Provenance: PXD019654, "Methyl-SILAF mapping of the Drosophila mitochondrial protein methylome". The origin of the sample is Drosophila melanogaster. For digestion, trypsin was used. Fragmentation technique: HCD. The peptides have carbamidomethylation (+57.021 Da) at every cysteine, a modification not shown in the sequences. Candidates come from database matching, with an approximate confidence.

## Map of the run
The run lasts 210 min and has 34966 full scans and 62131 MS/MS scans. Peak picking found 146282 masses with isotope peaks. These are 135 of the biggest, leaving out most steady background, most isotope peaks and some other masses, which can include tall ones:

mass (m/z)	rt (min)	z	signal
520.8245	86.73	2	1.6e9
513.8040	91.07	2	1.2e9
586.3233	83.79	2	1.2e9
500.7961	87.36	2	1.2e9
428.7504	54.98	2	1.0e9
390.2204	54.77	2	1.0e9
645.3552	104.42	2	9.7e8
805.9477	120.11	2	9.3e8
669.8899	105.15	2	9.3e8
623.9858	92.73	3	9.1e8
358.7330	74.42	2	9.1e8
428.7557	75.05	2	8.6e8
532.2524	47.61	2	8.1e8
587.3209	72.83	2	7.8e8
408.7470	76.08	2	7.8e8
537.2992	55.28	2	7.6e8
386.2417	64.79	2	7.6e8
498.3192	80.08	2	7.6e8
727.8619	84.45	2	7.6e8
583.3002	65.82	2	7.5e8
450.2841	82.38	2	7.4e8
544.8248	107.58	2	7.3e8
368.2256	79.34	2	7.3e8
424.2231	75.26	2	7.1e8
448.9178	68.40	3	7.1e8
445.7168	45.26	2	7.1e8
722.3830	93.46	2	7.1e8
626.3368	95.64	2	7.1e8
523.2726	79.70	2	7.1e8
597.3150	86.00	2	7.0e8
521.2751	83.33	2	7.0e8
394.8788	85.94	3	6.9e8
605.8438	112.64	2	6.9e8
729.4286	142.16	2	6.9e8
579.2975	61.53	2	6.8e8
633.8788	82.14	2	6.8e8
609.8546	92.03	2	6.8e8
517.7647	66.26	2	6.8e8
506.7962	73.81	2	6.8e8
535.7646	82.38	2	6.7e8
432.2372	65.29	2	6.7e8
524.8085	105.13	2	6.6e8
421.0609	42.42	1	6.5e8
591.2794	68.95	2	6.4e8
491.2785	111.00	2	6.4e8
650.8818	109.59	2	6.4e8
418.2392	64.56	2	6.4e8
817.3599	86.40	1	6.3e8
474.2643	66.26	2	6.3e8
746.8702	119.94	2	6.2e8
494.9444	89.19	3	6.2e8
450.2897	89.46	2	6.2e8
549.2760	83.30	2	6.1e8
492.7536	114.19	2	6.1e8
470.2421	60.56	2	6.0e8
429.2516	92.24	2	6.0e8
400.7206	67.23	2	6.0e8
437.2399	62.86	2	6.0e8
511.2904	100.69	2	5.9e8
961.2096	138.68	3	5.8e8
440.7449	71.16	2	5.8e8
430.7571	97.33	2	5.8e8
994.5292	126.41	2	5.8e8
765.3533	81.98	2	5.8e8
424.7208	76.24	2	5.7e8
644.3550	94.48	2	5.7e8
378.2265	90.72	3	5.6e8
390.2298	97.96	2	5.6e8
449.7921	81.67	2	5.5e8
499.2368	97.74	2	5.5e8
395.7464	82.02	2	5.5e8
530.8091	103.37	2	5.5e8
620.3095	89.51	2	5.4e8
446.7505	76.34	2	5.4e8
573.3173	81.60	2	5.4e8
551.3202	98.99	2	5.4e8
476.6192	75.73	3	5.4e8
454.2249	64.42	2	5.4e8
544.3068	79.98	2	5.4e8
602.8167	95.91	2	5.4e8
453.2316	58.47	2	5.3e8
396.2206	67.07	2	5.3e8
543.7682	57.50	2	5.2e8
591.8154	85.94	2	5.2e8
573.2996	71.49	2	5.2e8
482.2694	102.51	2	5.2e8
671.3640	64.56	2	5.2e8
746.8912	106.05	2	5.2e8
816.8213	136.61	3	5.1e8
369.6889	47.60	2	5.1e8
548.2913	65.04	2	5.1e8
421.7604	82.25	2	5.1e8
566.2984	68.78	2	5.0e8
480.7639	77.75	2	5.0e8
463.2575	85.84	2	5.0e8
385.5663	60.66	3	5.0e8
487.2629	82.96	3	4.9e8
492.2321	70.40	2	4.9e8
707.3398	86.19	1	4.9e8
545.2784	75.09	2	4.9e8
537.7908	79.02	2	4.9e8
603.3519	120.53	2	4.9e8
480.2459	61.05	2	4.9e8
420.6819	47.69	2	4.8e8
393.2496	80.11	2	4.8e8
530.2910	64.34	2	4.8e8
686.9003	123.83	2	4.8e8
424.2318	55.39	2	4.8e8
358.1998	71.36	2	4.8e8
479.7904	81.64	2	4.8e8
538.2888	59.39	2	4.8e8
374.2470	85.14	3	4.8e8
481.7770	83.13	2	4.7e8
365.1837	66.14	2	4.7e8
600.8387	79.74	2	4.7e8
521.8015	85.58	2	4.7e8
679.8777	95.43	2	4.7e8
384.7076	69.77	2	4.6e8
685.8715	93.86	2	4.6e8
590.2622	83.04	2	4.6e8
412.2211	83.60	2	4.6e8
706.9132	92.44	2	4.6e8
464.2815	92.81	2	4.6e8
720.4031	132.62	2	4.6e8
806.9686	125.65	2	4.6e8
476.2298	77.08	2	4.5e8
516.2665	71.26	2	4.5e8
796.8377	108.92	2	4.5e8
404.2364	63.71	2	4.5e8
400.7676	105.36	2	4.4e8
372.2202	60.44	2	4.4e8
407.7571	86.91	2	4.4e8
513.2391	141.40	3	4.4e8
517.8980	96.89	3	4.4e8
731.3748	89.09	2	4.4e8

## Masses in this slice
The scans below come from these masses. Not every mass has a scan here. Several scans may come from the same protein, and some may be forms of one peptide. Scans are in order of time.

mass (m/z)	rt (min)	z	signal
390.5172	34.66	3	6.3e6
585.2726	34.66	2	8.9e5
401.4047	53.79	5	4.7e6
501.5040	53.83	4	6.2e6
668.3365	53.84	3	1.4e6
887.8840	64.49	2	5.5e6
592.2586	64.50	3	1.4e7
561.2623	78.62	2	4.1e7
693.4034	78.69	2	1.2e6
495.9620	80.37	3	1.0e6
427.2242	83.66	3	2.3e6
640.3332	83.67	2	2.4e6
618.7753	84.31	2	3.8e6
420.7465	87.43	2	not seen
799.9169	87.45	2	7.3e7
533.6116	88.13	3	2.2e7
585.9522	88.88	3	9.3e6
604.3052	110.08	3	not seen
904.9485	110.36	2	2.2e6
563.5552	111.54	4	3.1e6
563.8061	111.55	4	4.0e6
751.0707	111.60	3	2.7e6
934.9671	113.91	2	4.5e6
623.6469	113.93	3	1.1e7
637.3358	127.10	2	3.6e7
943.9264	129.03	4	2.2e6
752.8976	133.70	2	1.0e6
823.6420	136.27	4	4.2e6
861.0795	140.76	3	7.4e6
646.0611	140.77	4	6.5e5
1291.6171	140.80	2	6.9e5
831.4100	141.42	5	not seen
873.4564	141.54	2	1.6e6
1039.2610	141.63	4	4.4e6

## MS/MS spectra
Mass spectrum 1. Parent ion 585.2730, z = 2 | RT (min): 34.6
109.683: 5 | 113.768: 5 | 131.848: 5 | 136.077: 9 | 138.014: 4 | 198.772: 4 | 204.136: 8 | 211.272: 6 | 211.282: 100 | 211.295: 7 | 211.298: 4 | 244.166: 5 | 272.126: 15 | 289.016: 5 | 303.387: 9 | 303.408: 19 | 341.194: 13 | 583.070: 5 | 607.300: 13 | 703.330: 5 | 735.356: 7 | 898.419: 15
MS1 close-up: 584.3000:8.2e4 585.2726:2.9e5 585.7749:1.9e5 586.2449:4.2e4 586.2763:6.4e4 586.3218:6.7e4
Peaks accounted for: 136.08 -> immonium Y, 204.14 -> y2, 272.13 -> b3, 341.19 -> y3, 607.30 -> y5, 735.36 -> y6, 898.42 -> y7
Peptide matches:
1. DGVYQHEHGK: 0.99
From: Cathepsin B, isoform A (CtsB, Q9VY87)

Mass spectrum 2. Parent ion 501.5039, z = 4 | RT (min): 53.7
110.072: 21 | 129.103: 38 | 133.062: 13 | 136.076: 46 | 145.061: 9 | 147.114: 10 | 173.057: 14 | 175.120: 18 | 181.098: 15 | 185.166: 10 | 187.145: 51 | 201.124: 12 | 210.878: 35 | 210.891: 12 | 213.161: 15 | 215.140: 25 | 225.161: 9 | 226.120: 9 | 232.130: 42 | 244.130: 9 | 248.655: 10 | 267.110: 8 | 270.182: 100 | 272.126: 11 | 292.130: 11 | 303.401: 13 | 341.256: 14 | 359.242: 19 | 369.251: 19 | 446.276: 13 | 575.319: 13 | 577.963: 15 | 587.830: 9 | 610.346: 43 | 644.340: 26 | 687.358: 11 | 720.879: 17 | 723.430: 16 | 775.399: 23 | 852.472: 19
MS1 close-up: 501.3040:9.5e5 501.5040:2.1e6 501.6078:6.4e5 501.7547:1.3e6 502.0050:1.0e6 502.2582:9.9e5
Peaks accounted for: 110.07 -> immonium H, 136.08 -> immonium Y, 145.06 -> a2, 173.06 -> b2, 175.12 -> y1, 244.13 -> a3, 248.66 -> y4 2+, 272.13 -> b3, 359.24 -> y3, 577.96 -> y15 3+, 587.83 -> y11 2+, 610.35 -> y6, 720.88 -> y13 2+, 723.43 -> y7, 852.47 -> y8
Peptide matches:
1. DGVYQHEHGKELGGHAIR: 0.99
From: Cathepsin B, isoform A (CtsB, Q9VY87)

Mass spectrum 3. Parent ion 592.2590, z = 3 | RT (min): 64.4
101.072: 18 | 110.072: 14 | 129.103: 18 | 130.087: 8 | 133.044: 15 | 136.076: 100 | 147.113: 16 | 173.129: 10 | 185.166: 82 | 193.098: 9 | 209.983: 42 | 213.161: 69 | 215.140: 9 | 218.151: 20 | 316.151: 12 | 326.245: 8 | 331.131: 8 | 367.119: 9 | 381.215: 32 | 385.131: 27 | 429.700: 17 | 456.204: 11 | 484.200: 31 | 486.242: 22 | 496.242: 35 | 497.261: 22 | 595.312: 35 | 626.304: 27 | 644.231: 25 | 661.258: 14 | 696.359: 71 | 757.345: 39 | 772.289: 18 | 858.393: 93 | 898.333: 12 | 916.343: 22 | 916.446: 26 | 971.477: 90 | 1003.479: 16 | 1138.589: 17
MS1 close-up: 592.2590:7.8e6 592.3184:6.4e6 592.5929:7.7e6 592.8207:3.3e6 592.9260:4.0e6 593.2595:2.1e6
Peaks accounted for: 101.07 -> immonium Q, 110.07 -> immonium H, 129.10 -> y1-H2O, 130.09 -> y1-NH3, 133.04 -> a1, 136.08 -> immonium Y, 147.11 -> y1, 218.15 -> y2, 316.15 -> internal TVD, 367.12 -> b3-H2O, 381.22 -> y3, 385.13 -> b3, 456.20 -> a4, 484.20 -> b4, 496.24 -> y4, 595.31 -> y5, 644.23 -> b5, 696.36 -> y6, 772.29 -> b6, 898.33 -> b8-H2O, 916.34 -> b8, 916.45 -> y8, 1003.48 -> y9
Peptide matches:
1. CSHVCQSGYTVDYAK: 0.99
From: Cathepsin B, isoform A (CtsB, Q9VY87)

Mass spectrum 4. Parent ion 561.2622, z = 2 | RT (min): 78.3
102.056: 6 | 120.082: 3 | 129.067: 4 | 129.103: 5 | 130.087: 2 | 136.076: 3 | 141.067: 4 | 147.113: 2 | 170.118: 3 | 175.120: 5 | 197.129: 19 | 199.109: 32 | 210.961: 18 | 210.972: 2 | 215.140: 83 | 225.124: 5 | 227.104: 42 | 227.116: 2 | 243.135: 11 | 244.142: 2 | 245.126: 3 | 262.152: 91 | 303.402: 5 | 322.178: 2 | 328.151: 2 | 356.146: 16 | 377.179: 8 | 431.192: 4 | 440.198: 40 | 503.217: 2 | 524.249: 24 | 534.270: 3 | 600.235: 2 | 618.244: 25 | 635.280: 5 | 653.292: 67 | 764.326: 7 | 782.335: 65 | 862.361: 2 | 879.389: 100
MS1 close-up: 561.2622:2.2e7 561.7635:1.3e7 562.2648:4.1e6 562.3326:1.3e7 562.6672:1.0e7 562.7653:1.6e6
Peaks accounted for: 102.06 -> a1, 120.08 -> immonium F, 175.12 -> y1, 199.11 -> internal PE-CO, 215.14 -> a2, 225.12 -> b2-H2O, 227.10 -> internal PE, 243.14 -> b2, 244.14 -> y2-H2O, 245.13 -> y2-NH3, 262.15 -> y2, 322.18 -> b3-H2O, 356.15 -> internal PEE, 377.18 -> y3, 431.19 -> y7-H2O 2+, 440.20 -> y7 2+, 503.22 -> internal PEEF, 524.25 -> y4, 618.24 -> internal PEEFD, 635.28 -> y5-H2O, 653.29 -> y5, 764.33 -> y6-H2O, 782.34 -> y6, 862.36 -> y7-NH3, 879.39 -> y7
Peptide matches:
1. ELPEEFDSR: 0.99
From: Cathepsin B, isoform A (CtsB, Q9VY87)

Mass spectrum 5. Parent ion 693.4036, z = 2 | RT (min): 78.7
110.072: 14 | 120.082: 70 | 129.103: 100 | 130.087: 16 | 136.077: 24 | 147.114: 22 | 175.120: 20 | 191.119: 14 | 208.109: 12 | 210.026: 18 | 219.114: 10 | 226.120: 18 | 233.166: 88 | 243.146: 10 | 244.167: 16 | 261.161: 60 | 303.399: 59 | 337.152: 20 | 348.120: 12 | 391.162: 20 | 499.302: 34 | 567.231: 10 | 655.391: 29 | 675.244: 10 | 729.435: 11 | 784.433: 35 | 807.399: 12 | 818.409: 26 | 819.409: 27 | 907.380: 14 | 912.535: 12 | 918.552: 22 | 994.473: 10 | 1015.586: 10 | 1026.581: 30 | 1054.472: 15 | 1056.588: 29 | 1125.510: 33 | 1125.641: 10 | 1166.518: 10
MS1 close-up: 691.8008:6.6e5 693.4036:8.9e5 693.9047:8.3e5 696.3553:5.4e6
Peaks accounted for: 120.08 -> immonium F, 175.12 -> y1, 233.17 -> a2, 261.16 -> b2, 499.30 -> y4, 655.39 -> y6, 784.43 -> y7, 912.54 -> y8, 1026.58 -> y9, 1125.64 -> y10
Peptide matches:
1. FLVNKEGVPINR: 0.99
From: Glutathione peroxidase (CG12013, Q86NS7)

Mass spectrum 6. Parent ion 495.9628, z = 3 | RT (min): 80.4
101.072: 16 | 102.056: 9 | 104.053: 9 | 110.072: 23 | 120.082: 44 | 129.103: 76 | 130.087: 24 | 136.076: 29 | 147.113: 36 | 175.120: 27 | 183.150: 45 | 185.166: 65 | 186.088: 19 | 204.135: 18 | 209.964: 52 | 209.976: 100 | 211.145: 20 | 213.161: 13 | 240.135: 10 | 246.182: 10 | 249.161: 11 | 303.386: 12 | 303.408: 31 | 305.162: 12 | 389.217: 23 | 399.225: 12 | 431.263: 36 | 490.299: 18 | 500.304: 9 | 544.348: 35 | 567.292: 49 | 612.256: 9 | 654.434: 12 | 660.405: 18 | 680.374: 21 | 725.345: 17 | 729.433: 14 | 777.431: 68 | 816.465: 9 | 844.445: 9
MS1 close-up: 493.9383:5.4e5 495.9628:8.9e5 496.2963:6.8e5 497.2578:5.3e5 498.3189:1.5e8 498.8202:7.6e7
Peaks accounted for: 101.07 -> immonium Q, 102.06 -> immonium E, 129.10 -> y1-H2O, 130.09 -> y1-NH3, 147.11 -> y1, 211.15 -> b2-NH3, 246.18 -> y2, 399.23 -> b8-NH3 2+, 431.26 -> y4, 544.35 -> y5, 729.43 -> y7, 816.47 -> y8
Peptide matches:
1. VKELISSGQLGQVK: 0.90
From: Trans-1,2-dihydrobenzene-1,2-diol dehydrogenase (Dmel\CG3609, Q9VQB4)

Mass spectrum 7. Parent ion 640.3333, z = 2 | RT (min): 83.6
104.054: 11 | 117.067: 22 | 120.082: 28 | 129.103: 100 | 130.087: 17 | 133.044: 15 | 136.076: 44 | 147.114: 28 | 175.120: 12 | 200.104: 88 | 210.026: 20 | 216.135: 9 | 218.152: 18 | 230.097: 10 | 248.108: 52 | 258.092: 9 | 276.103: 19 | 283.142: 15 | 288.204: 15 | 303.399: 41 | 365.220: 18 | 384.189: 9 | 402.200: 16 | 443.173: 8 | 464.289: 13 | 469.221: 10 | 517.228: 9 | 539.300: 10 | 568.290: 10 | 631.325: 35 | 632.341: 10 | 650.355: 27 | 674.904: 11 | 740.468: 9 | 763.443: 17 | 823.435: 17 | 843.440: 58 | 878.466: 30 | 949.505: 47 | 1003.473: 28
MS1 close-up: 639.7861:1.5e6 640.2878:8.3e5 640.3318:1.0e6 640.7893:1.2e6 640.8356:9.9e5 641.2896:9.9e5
Peaks accounted for: 120.08 -> immonium F, 129.10 -> y1-H2O, 130.09 -> y1-NH3, 147.11 -> y1, 218.15 -> y2, 365.22 -> y3, 384.19 -> b4-H2O, 402.20 -> b4, 464.29 -> y4, 517.23 -> b5, 539.30 -> y10 2+, 631.33 -> prec-H2O 2+, 632.34 -> y6-H2O, 650.36 -> y6, 763.44 -> y7, 878.47 -> y8, 949.51 -> y9
Peptide matches:
1. DSKADIGEVFAK: 0.99
From: Glutathione peroxidase (CG12013, Q86NS7)

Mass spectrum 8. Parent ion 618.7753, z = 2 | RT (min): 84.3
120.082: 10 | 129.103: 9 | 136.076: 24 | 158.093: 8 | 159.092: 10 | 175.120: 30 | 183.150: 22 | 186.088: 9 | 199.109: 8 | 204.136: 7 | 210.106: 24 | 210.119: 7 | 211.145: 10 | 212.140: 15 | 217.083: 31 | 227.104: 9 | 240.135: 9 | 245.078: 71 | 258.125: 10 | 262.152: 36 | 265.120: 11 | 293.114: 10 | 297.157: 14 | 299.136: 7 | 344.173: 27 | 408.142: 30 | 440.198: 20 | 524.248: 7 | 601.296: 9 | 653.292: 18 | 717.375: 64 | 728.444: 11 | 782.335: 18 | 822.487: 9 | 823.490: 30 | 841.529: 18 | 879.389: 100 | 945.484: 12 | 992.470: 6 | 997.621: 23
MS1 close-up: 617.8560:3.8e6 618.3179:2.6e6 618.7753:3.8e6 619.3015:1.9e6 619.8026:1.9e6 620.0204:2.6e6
Against scan 4, the neutral mass is about 115.03 Da heavier. The peaks in common include scan 4's y1, y2, y4, y5, y6, y7 and y7 2+.
Peaks accounted for: 120.08 -> immonium F, 158.09 -> y1-NH3, 175.12 -> y1, 183.15 -> internal LP-CO, 199.11 -> internal PE-CO, 211.15 -> internal LP, 217.08 -> a2, 227.10 -> internal PE, 245.08 -> b2, 262.15 -> y2, 440.20 -> y7 2+, 524.25 -> y4, 653.29 -> y5, 782.34 -> y6, 879.39 -> y7, 992.47 -> y8
Peptide matches:
1. DELPEEFDSR: 0.99
From: Cathepsin B, isoform A (CtsB, Q9VY87)

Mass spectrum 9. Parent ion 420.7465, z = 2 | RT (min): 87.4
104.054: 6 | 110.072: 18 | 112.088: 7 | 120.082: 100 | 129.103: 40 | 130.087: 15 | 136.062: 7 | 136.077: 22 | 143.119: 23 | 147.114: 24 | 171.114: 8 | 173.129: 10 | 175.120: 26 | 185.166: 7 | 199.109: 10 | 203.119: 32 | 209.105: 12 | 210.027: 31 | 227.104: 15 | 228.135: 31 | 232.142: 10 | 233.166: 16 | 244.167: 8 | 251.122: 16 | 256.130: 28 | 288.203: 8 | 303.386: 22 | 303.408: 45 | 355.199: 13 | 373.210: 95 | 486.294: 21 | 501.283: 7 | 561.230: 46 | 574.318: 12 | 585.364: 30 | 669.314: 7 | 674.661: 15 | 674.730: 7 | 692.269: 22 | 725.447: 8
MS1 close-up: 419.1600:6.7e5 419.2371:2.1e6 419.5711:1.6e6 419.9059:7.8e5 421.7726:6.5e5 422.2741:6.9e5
Peaks accounted for: 129.10 -> y1-H2O, 130.09 -> y1-NH3, 143.12 -> a2, 147.11 -> y1, 171.11 -> b2, 244.17 -> y2, 355.20 -> b4, 373.21 -> y3, 486.29 -> y4
Peptide matches:
1. GIPSIEPK: 0.98
From: Uncharacterized protein (Dmel\CG31327, Q8ING1)

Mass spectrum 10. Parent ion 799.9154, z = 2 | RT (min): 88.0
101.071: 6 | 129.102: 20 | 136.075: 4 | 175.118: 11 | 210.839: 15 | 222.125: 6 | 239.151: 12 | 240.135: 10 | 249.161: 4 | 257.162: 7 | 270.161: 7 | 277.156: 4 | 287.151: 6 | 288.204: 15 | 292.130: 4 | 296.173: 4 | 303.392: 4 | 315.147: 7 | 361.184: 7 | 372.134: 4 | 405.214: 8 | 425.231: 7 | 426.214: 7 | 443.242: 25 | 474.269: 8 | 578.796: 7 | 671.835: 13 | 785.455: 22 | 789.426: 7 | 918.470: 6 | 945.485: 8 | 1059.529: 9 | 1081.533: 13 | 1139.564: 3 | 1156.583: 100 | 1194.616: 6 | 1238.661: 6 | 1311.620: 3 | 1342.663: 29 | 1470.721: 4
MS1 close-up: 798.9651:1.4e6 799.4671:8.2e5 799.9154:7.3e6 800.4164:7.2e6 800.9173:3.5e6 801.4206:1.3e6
Peaks accounted for: 101.07 -> immonium Q, 175.12 -> y1, 239.15 -> b2-H2O, 240.14 -> b2-NH3, 257.16 -> b2, 287.15 -> internal QW-CO, 288.20 -> y2, 315.15 -> internal QW, 372.13 -> internal PNC, 425.23 -> b3-H2O, 426.21 -> b3-NH3, 443.24 -> b3, 474.27 -> y4, 578.80 -> y10 2+, 671.84 -> y11 2+, 785.46 -> y7, 945.49 -> y8, 1059.53 -> y9, 1139.56 -> y10-NH3, 1156.58 -> y10, 1311.62 -> b11, 1342.66 -> y11, 1470.72 -> y12
Peptide matches:
1. KQWPNCPTIGEIR: 0.99
From: Cathepsin B, isoform A (CtsB, Q9VY87)

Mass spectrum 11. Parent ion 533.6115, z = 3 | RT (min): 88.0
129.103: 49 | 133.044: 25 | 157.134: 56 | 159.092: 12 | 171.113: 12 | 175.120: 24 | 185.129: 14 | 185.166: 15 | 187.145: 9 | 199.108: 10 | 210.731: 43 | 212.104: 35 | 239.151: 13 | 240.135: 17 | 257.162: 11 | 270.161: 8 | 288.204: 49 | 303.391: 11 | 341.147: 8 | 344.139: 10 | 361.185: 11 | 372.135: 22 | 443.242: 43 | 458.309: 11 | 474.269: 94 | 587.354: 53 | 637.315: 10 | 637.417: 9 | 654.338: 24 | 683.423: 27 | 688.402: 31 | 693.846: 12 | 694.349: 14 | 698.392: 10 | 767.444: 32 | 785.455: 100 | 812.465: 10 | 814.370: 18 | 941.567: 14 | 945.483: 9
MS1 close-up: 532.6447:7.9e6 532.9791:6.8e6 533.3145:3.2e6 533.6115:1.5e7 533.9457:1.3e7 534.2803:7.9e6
Same neutral mass as scan 10, at another charge and at about the same time. The peaks in common include scan 10's b2, b3, y1, y2, y4, y7 and y8.
Peaks accounted for: 133.04 -> immonium C(cam), 159.09 -> immonium W, 171.11 -> internal IG, 175.12 -> y1, 199.11 -> internal PT, 212.10 -> internal PN, 239.15 -> b2-H2O, 240.14 -> b2-NH3, 257.16 -> b2, 288.20 -> y2, 372.14 -> internal PNC, 443.24 -> b3, 474.27 -> y4, 587.35 -> y5, 637.32 -> b5-NH3, 654.34 -> b5, 688.40 -> y6, 767.44 -> y7-H2O, 785.46 -> y7, 814.37 -> b6, 945.48 -> y8
Peptide matches:
1. KQWPNCPTIGEIR: 0.99
From: Cathepsin B, isoform A (CtsB, Q9VY87)

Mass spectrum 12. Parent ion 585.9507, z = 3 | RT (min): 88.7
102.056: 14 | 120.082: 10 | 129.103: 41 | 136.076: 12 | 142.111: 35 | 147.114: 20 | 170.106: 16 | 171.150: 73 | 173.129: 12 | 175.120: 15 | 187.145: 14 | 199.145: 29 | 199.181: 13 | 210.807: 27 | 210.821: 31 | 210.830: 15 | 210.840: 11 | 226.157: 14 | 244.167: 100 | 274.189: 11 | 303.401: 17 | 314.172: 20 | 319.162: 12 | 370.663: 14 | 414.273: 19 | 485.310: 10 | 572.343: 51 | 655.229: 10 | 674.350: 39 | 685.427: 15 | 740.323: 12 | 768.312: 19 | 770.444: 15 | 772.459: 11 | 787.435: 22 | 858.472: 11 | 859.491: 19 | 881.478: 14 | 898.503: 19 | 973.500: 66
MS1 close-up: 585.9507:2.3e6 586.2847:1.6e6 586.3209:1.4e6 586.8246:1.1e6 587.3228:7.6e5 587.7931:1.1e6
Peaks accounted for: 102.06 -> immonium E, 129.10 -> y1-H2O, 147.11 -> y1, 226.16 -> y2-H2O, 244.17 -> y2, 414.27 -> y4, 485.31 -> y5, 572.34 -> y6, 655.23 -> b6, 685.43 -> y7, 740.32 -> a7, 768.31 -> b7, 772.46 -> y8, 859.49 -> y9
Peptide matches:
1. GQDHCGIESSISAGLPK: 0.99
From: Cathepsin B, isoform A (CtsB, Q9VY87)
Likely interfering peptide: VVDALGNAIDGK (2+, m/z 586.32): 199.15 -> b2, 314.17 -> b3, 319.16 -> y3, 674.35 -> y7, 787.44 -> y8, 858.47 -> y9, 973.50 -> y10

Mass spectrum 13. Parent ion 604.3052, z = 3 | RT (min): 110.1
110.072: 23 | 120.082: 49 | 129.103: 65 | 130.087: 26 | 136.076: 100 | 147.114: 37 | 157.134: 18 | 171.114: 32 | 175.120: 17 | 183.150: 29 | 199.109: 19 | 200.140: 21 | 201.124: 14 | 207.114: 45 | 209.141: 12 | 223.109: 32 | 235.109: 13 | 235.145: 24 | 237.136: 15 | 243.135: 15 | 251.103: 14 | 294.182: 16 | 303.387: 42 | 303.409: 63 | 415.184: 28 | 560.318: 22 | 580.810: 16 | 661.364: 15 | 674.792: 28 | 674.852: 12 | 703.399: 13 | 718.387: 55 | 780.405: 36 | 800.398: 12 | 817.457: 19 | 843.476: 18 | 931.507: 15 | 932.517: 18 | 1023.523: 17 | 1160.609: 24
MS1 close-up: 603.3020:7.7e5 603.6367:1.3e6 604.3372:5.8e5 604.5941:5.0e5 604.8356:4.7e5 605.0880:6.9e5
Peaks accounted for: 129.10 -> y1-H2O, 130.09 -> y1-NH3, 136.08 -> immonium Y, 147.11 -> y1, 207.11 -> a2, 235.11 -> b2, 415.18 -> internal PTTD, 703.40 -> y6, 931.51 -> y8, 932.52 -> y8 isotope
Peptide matches:
1. YAPTTDPMDIAKDIEK via the M+3 peak: 0.80
2. something else: 0.20
From: Glutathione peroxidase (CG12013, Q86NS7), if the peptide is right

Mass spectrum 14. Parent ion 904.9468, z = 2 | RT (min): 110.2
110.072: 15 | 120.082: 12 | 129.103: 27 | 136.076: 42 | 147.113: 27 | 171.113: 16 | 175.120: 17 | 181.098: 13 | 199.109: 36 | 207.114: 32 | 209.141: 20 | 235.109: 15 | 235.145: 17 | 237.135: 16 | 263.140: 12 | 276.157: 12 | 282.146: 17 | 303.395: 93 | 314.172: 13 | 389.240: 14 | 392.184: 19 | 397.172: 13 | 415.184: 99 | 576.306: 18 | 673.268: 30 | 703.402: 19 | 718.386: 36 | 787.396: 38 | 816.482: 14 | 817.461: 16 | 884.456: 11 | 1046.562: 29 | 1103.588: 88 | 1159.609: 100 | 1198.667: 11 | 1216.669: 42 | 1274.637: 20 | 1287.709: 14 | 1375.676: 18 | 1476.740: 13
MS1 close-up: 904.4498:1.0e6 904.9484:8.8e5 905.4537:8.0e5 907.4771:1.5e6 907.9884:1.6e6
Peaks accounted for: 129.10 -> y1-H2O, 136.08 -> immonium Y, 147.11 -> y1, 207.11 -> a2, 235.11 -> b2, 276.16 -> y2, 389.24 -> y3, 415.18 -> internal PTTD, 703.40 -> y6, 787.40 -> y14 2+, 816.48 -> y7, 1159.61 -> y10, 1274.64 -> y11, 1375.68 -> y12, 1476.74 -> y13
Peptide matches:
1. YAPTTDPMDIAKDIEK via the M+1 peak: 0.99
From: Glutathione peroxidase (CG12013, Q86NS7)

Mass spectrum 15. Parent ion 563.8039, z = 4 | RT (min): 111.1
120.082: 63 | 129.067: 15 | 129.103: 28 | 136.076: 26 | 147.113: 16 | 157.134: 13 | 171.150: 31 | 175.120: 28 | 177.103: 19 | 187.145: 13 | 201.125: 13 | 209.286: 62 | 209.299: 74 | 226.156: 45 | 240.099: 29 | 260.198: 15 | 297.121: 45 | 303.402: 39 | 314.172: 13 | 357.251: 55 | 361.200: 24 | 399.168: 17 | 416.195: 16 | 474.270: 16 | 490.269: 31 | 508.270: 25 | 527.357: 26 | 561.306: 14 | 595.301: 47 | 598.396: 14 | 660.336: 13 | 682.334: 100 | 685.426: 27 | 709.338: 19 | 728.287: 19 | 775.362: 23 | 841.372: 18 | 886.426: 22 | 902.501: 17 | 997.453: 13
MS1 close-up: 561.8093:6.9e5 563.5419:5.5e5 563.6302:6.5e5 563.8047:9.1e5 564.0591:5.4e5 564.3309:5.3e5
Peaks accounted for: 260.20 -> y2, 357.25 -> y3, 527.36 -> y5, 598.40 -> y6, 685.43 -> y7
Peptide matches:
1. ILRGQDHCGIESSISAGLPKL via the M+1 peak: 0.85
2. something else: 0.15
From: Cathepsin B, isoform A (CtsB, Q9VY87)

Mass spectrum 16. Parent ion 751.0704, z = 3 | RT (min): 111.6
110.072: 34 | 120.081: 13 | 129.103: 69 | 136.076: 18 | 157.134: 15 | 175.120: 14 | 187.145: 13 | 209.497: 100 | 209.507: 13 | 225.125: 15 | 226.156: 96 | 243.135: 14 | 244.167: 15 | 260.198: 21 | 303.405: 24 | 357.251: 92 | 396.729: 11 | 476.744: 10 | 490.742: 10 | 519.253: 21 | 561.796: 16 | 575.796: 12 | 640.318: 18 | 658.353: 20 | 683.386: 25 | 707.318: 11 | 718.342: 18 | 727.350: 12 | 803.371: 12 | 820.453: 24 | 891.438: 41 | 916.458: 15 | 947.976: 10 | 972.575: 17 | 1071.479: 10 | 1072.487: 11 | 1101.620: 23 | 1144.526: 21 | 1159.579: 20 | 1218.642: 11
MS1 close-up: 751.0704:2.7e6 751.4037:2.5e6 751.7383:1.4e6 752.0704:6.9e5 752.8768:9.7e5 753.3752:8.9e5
Peaks accounted for: 110.07 -> immonium H, 260.20 -> y2, 357.25 -> y3, 490.74 -> b8 2+, 519.25 -> b9 2+, 575.80 -> b10 2+, 640.32 -> b11 2+, 683.39 -> b6, 718.34 -> b13-H2O 2+, 727.35 -> b13 2+, 820.45 -> b7, 891.44 -> b17 2+, 947.98 -> b18 2+, 972.58 -> y10, 1101.62 -> y11
Peptide matches:
1. ILRGQDHCGIESSISAGLPKL: 0.99
From: Cathepsin B, isoform A (CtsB, Q9VY87)

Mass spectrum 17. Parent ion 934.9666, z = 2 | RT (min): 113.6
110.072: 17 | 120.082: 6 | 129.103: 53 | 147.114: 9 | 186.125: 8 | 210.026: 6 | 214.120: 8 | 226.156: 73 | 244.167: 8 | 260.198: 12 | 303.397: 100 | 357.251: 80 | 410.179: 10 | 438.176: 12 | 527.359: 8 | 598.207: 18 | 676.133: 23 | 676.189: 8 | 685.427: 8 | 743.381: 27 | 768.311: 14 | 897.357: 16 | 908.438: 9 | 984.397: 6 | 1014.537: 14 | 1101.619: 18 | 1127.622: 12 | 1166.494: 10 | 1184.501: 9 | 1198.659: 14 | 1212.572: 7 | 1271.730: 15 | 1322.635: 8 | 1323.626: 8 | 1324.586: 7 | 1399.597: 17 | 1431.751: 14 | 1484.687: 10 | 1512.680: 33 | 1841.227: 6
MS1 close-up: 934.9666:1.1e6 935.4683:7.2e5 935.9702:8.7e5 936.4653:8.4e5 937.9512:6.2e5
Compared with scan 12, the neutral mass is about 113.09 Da heavier. Shared peaks include that scan's b7. Shifted by that mass: scan 12's y1 to 260.20 (y2 here), y2 to 357.25 (y3 here), y4 to 527.36 (y5 here), y6 to 685.43 (y7 here).
Peaks accounted for: 110.07 -> immonium H, 226.16 -> internal PK, 260.20 -> y2, 357.25 -> y3, 410.18 -> a4, 438.18 -> b4, 527.36 -> y5, 598.21 -> b5, 685.43 -> y7, 768.31 -> b7, 897.36 -> b8, 984.40 -> b9, 1101.62 -> y11, 1166.49 -> b11-H2O, 1184.50 -> b11, 1271.73 -> y13, 1399.60 -> b14, 1431.75 -> y14, 1484.69 -> a15, 1512.68 -> b15
Peptide matches:
1. GQDHCGIESSISAGLPKL: 0.99
From: Cathepsin B, isoform A (CtsB, Q9VY87)

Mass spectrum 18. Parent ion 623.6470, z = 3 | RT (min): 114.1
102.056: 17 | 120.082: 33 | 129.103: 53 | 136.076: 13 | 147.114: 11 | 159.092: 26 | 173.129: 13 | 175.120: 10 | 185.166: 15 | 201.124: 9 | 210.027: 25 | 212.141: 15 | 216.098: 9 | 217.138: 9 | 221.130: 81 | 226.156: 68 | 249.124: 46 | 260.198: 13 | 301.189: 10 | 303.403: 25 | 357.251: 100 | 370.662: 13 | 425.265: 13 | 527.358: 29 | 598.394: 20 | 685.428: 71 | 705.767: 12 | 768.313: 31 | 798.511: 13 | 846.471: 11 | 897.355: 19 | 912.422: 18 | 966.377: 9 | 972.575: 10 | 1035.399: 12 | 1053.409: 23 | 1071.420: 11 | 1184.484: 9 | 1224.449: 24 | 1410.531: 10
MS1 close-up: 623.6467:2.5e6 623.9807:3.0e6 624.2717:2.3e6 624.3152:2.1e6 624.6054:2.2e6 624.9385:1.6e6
The same neutral mass as scan 17, in a different charge state. Shared peaks include that scan's b7, b8, y2, y3, y5 and y7.
Peaks accounted for: 102.06 -> immonium E, 216.10 -> internal SAG, 260.20 -> y2, 357.25 -> y3, 527.36 -> y5, 598.39 -> y6, 685.43 -> y7, 768.31 -> b7, 798.51 -> y8, 897.36 -> b8, 966.38 -> b9-H2O, 972.58 -> y10, 1053.41 -> b10-H2O, 1071.42 -> b10
Peptide matches:
1. GQDHCGIESSISAGLPKL: 0.90
From: Cathepsin B, isoform A (CtsB, Q9VY87)

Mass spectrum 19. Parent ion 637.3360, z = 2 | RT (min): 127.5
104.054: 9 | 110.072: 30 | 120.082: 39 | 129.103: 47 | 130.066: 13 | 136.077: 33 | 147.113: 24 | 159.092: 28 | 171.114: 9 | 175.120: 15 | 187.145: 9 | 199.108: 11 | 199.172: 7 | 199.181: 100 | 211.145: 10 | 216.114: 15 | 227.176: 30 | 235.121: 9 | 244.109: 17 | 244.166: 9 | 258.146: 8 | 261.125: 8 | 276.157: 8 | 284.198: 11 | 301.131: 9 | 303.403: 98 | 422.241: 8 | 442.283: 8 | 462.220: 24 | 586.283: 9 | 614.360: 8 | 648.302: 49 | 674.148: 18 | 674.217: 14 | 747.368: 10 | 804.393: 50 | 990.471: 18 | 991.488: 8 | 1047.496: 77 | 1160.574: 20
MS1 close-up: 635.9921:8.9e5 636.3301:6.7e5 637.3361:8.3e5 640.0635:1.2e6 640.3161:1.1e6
Peaks accounted for: 129.10 -> y1-H2O, 147.11 -> y1, 159.09 -> immonium W, 171.11 -> internal LG, 199.18 -> a2, 216.11 -> internal GW-CO, 227.18 -> b2, 244.11 -> internal GW, 258.15 -> y2-H2O, 276.16 -> y2, 284.20 -> b3, 301.13 -> internal GWG, 462.22 -> y4, 648.30 -> y5, 747.37 -> y6, 804.39 -> y7, 990.47 -> y8, 1047.50 -> y9, 1160.57 -> y10
Peptide matches:
1. ILGWGVWGEEK: 0.99
From: Cathepsin B, isoform A (CtsB, Q9VY87)

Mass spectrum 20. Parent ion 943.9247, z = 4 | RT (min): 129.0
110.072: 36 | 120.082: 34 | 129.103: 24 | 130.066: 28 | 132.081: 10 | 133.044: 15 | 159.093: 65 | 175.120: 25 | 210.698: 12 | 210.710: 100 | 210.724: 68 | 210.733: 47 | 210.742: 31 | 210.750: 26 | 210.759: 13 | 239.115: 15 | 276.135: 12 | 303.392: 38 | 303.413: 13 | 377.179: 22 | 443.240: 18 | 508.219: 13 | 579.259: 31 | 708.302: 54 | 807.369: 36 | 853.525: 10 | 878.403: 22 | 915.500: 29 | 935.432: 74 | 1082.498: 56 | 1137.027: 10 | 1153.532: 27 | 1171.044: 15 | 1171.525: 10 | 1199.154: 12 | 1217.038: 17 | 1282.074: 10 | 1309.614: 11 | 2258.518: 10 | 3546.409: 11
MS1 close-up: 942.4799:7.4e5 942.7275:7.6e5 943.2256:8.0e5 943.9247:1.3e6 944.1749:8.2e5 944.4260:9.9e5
Peaks accounted for: 120.08 -> immonium F, 133.04 -> immonium C(cam), 159.09 -> immonium W, 175.12 -> y1, 276.14 -> internal AFG, 377.18 -> y3, 443.24 -> b3, 508.22 -> y4, 579.26 -> y5, 708.30 -> y6, 807.37 -> y7, 878.40 -> y8, 935.43 -> y9, 1082.50 -> y10, 1137.03 -> b20 2+, 1153.53 -> y11, 1217.04 -> b21 2+
Peptide matches:
1. KQWPN[+0.9840]CPTIGEIRDQGSCGSCWAFGAVEAMSDR via the M+1 peak: 0.45
2. KQWPNCPTIGEIRDQGSCGSCWAFGAVEAMSDR via the M+2 peak: 0.30
3. KQWPNCPTIGEIRDQ[+0.9840]GSCGSCWAFGAVEAMSDR via the M+1 peak: 0.15
The 1 Da shift has two readings: isotope or deamidation.
From: Cathepsin B, isoform A (CtsB, Q9VY87)

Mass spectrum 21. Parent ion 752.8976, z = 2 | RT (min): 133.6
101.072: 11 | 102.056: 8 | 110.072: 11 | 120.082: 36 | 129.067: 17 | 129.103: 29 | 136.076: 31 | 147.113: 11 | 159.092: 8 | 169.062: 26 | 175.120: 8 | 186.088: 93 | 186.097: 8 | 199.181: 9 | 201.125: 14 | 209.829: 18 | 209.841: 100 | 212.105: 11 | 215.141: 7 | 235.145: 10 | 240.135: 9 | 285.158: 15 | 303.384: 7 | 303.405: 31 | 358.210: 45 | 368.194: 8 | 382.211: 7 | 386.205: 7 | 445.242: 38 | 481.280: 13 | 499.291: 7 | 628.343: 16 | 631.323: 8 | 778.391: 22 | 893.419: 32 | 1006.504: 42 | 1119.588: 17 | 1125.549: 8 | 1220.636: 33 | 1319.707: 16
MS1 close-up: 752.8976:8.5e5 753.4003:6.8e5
Peaks accounted for: 101.07 -> immonium Q, 120.08 -> immonium F, 129.10 -> y1-H2O, 147.11 -> y1, 159.09 -> immonium W, 169.06 -> b2-NH3, 186.09 -> b2, 201.13 -> internal VT, 212.11 -> internal PN, 215.14 -> internal TL, 285.16 -> b3, 358.21 -> y3, 368.19 -> b4-H2O, 386.21 -> b4, 445.24 -> y4, 481.28 -> b5-H2O, 499.29 -> b5, 631.32 -> y5, 778.39 -> y6, 893.42 -> y7, 1006.50 -> y8, 1119.59 -> y9, 1220.64 -> y10, 1319.71 -> y11
Peptide matches:
1. GQVTLIDFWSPNK: 0.99
From: Trans-1,2-dihydrobenzene-1,2-diol dehydrogenase (Dmel\CG3609, Q9VQB4)

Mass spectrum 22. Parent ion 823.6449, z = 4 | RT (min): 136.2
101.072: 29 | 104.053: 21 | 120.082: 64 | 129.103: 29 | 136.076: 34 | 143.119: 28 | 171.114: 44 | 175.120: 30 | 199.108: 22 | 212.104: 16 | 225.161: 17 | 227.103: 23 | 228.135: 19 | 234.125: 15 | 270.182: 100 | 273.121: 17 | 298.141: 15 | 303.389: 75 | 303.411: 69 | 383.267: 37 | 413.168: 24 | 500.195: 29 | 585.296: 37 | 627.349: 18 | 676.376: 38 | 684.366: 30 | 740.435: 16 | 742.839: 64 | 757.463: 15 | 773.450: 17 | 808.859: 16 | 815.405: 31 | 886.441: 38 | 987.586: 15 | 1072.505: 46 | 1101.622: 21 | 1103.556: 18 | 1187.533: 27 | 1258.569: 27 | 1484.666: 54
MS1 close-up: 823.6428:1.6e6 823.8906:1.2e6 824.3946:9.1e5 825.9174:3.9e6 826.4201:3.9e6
Peaks accounted for: 101.07 -> immonium Q, 104.05 -> immonium M, 120.08 -> immonium F, 143.12 -> a2, 171.11 -> b2, 175.12 -> y1, 199.11 -> internal PE-CO, 227.10 -> internal PE, 228.14 -> internal LN, 270.18 -> b3, 273.12 -> internal GSQ, 298.14 -> internal PEA, 383.27 -> b4, 413.17 -> internal PEAD, 500.20 -> internal PCNQ, 585.30 -> y4, 684.37 -> y5, 740.44 -> b7-NH3, 742.84 -> y13 2+, 757.46 -> b7, 815.41 -> y6, 886.44 -> y7, 1072.51 -> y9, 1187.53 -> y10, 1258.57 -> y11, 1484.67 -> y13
Peptide matches:
1. GLVILNFPCNQFGSQMPEADGEAMVCHLR via the M+1 peak: 0.85
2. something else: 0.15
From: Glutathione peroxidase (CG12013, Q86NS7)

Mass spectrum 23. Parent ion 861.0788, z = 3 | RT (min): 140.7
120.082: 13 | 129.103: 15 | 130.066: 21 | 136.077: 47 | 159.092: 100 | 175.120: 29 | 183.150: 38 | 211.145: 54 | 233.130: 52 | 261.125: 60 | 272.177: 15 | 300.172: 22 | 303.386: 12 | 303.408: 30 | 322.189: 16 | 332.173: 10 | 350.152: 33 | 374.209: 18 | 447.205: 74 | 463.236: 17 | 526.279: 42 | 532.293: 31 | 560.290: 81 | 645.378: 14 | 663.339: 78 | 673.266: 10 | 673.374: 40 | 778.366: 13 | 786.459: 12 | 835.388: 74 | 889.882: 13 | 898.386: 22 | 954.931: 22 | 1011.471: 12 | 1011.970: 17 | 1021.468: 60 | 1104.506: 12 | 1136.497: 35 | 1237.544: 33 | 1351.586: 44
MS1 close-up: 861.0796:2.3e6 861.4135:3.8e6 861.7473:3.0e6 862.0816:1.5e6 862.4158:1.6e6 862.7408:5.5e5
Peaks accounted for: 120.08 -> immonium F, 136.08 -> immonium Y, 159.09 -> immonium W, 175.12 -> y1, 183.15 -> a2, 211.15 -> b2, 233.13 -> internal PY-CO, 261.13 -> internal PY, 272.18 -> internal WL-CO, 300.17 -> internal WL, 322.19 -> y2, 332.17 -> y5 2+, 350.15 -> internal YW, 374.21 -> b3, 447.21 -> internal PYW, 463.24 -> internal YWL, 526.28 -> y4, 532.29 -> a4, 560.29 -> b4, 645.38 -> a5, 663.34 -> y5, 673.37 -> b5, 778.37 -> y6, 786.46 -> b6, 835.39 -> y7, 898.39 -> y15 2+, 954.93 -> y16 2+, 1011.47 -> y17 2+, 1011.97 -> y17 2+ isotope, 1021.47 -> y8, 1104.51 -> y18 2+, 1136.50 -> y9, 1237.54 -> y10, 1351.59 -> y11
Peptide matches:
1. IPYWLIGNSWNTDWGDHGFFR: 0.99
From: Cathepsin B, isoform A (CtsB, Q9VY87)

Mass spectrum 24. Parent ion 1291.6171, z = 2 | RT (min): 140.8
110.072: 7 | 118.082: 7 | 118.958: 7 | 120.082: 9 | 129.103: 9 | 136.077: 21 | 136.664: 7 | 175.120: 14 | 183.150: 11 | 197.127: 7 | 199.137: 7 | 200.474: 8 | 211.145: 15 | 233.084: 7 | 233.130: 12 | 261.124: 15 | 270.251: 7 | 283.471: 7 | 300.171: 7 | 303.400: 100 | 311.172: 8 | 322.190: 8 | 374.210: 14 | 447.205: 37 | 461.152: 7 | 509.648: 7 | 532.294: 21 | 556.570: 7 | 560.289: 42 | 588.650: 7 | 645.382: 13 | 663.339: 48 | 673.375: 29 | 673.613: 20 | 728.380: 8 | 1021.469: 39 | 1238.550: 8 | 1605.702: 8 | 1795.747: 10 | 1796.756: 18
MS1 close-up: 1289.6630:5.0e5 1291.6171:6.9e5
Peaks accounted for: 110.07 -> immonium H, 120.08 -> immonium F, 136.08 -> immonium Y, 175.12 -> y1, 183.15 -> a2, 211.15 -> b2, 233.13 -> internal PY-CO, 261.12 -> internal PY, 300.17 -> internal WL, 322.19 -> y2, 374.21 -> b3, 447.21 -> internal PYW, 532.29 -> a4, 560.29 -> b4, 645.38 -> a5, 663.34 -> y5, 673.38 -> b5, 1021.47 -> y8
Peptide matches:
1. IPYWLIGNSWNTDWGDHGFFR via the M+1 peak: 0.85
2. something else: 0.15
From: Cathepsin B, isoform A (CtsB, Q9VY87)

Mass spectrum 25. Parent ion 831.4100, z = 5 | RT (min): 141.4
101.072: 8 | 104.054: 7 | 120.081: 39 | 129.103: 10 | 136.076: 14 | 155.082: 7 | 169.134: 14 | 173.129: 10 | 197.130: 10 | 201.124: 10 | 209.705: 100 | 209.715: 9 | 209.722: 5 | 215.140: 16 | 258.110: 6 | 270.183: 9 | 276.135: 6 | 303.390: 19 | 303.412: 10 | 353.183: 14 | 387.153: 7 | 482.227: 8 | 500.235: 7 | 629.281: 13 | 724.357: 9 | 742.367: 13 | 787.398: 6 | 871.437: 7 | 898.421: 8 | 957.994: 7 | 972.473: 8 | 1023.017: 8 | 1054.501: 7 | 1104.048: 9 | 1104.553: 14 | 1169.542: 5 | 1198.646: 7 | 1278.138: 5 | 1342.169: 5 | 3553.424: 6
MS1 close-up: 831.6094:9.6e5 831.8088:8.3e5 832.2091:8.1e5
Peaks accounted for: 101.07 -> immonium Q, 104.05 -> immonium M, 120.08 -> immonium F, 129.10 -> y1-H2O, 136.08 -> immonium Y, 215.14 -> a2, 258.11 -> internal EGA, 276.14 -> internal GAF, 353.18 -> b3-H2O, 387.15 -> internal QEE, 482.23 -> b4-H2O, 500.24 -> b4, 629.28 -> b5, 724.36 -> b6-H2O, 742.37 -> b6, 787.40 -> y13 2+, 898.42 -> y7, 957.99 -> y16 2+, 1054.50 -> y9, 1104.05 -> y18 2+, 1104.55 -> y18 2+ isotope, 1169.54 -> y10
Peptide matches:
1. EIQEEIMTNGPVEGAFTVYEDLILYKDGVYQHEHGK via the M+1 peak: 0.75
2. EIQEEIMTN[+0.9840]GPVEGAFTVYEDLILYKDGVYQHEHGK: 0.15
The 1 Da shift has two readings: isotope or deamidation.
From: Cathepsin B, isoform A (CtsB, Q9VY87)

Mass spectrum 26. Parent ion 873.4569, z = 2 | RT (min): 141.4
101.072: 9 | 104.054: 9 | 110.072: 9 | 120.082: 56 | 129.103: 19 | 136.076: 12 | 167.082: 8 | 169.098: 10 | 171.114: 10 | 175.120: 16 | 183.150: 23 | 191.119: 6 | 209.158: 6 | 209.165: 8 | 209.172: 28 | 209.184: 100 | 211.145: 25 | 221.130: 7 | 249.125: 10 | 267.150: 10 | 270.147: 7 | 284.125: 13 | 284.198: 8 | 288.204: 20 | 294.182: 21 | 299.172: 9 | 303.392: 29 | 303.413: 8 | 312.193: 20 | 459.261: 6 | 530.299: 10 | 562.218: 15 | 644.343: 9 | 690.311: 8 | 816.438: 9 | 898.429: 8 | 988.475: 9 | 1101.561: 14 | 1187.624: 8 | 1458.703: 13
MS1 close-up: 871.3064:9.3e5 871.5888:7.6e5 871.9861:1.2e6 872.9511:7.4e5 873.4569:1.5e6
Peaks accounted for: none made
Peptide matches: no confident match

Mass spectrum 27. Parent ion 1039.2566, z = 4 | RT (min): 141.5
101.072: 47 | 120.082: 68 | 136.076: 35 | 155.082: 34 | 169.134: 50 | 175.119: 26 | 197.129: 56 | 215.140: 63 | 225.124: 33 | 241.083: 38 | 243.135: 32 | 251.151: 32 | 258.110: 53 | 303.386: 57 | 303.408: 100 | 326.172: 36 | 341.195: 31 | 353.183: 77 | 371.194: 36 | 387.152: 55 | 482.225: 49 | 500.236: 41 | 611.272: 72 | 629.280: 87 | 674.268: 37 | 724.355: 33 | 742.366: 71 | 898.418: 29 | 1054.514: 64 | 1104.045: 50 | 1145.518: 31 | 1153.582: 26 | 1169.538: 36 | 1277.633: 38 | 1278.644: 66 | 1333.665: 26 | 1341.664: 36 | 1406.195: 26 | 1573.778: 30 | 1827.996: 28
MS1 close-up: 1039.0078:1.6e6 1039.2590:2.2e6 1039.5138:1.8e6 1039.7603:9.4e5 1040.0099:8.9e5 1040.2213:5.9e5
Peaks accounted for: 101.07 -> immonium Q, 120.08 -> immonium F, 136.08 -> immonium Y, 155.08 -> internal GP, 169.13 -> internal PV-CO, 197.13 -> internal PV, 215.14 -> a2, 225.12 -> b2-H2O, 243.14 -> b2, 258.11 -> internal QE, 326.17 -> internal PVE, 341.20 -> y3, 353.18 -> b3-H2O, 371.19 -> b3, 387.15 -> internal QEE, 482.23 -> b4-H2O, 500.24 -> b4, 611.27 -> b5-H2O, 629.28 -> b5, 724.36 -> b6-H2O, 742.37 -> b6, 898.42 -> y7, 1054.51 -> y9, 1104.05 -> y18 2+, 1145.52 -> b10, 1153.58 -> y19 2+, 1169.54 -> y10, 1277.63 -> y21 2+, 1341.66 -> y23 2+, 1406.20 -> y24 2+, 1573.78 -> y13
Peptide matches:
1. EIQEEIMTNGPVEGAFTVYEDLILYKDGVYQHEHGK via the M+2 peak: 0.60
2. EIQEEIMTN[+0.9840]GPVEGAFTVYEDLILYKDGVYQHEHGK via the M+1 peak: 0.30
The 1 Da shift has two readings: isotope or deamidation.
From: Cathepsin B, isoform A (CtsB, Q9VY87)

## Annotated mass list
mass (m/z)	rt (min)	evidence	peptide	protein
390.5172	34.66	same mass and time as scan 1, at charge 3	DGVYQHEHGK	CtsB
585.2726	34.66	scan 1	DGVYQHEHGK	CtsB
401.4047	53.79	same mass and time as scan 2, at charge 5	DGVYQHEHGKELGGHAIR	CtsB
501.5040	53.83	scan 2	DGVYQHEHGKELGGHAIR	CtsB
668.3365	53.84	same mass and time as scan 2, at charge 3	DGVYQHEHGKELGGHAIR	CtsB
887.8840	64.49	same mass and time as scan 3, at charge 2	CSHVCQSGYTVDYAK	CtsB
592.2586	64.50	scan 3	CSHVCQSGYTVDYAK	CtsB
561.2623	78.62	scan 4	ELPEEFDSR	CtsB
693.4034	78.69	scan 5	FLVNKEGVPINR	Glutathione peroxidase (Q86NS7)
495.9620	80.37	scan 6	VKELISSGQLGQVK	Trans-1,2-dihydrobenzene-1,2-diol dehydrogenase (Q9VQB4)
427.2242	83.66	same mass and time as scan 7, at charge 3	DSKADIGEVFAK	Glutathione peroxidase (Q86NS7)
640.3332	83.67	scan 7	DSKADIGEVFAK	Glutathione peroxidase (Q86NS7)
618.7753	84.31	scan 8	DELPEEFDSR	CtsB
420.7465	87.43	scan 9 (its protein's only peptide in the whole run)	GIPSIEPK	Uncharacterized protein (Q8ING1) (rests on one peptide)
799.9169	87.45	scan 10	KQWPNCPTIGEIR	CtsB
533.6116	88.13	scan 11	KQWPNCPTIGEIR	CtsB
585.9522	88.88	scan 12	GQDHCGIESSISAGLPK	CtsB
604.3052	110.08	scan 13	YAPTTDPMDIAKDIEK via the M+3 peak (uncertain)	Glutathione peroxidase (Q86NS7), if the peptide is right
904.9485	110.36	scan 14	YAPTTDPMDIAKDIEK via the M+1 peak	Glutathione peroxidase (Q86NS7)
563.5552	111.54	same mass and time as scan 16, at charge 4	ILRGQDHCGIESSISAGLPKL	CtsB
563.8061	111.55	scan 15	ILRGQDHCGIESSISAGLPKL via the M+1 peak	CtsB
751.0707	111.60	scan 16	ILRGQDHCGIESSISAGLPKL	CtsB
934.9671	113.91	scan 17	GQDHCGIESSISAGLPKL	CtsB
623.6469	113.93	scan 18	GQDHCGIESSISAGLPKL	CtsB
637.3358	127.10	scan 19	ILGWGVWGEEK	CtsB
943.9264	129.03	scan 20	KQWPN[+0.9840]CPTIGEIRDQGSCGSCWAFGAVEAMSDR via the M+1 peak (uncertain)	CtsB
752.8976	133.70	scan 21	GQVTLIDFWSPNK	Trans-1,2-dihydrobenzene-1,2-diol dehydrogenase (Q9VQB4)
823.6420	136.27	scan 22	GLVILNFPCNQFGSQMPEADGEAMVCHLR via the M+1 peak	Glutathione peroxidase (Q86NS7)
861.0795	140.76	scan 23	IPYWLIGNSWNTDWGDHGFFR	CtsB
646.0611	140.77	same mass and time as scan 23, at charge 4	IPYWLIGNSWNTDWGDHGFFR	CtsB
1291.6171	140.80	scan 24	IPYWLIGNSWNTDWGDHGFFR via the M+1 peak	CtsB
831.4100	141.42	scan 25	EIQEEIMTNGPVEGAFTVYEDLILYKDGVYQHEHGK via the M+1 peak (uncertain)	CtsB
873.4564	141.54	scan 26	unlabelled	-
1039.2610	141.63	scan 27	EIQEEIMTNGPVEGAFTVYEDLILYKDGVYQHEHGK via the M+2 peak (uncertain)	CtsB

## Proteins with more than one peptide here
- Scans 1, 2, 3, 4, 8, 10, 11, 12, 15, 16, 17, 18, 19, 20, 23, 24, 25 and 27: 13 peptides of Cathepsin B, isoform A (CtsB, Q9VY87). These scans cover residues 85-127, 213-227 and 244-340 of its 340 residues.
- Scans 5, 7, 14 and 22: 4 peptides of Glutathione peroxidase (CG12013, Q86NS7). These scans cover residues 135-175 and 209-236 of its 238 residues. Scan 13 may belong here too.
- Scans 6 and 21: 2 peptides of Trans-1,2-dihydrobenzene-1,2-diol dehydrogenase (Dmel\CG3609, Q9VQB4). These scans cover residues 137-150 and 246-258 of its 335 residues.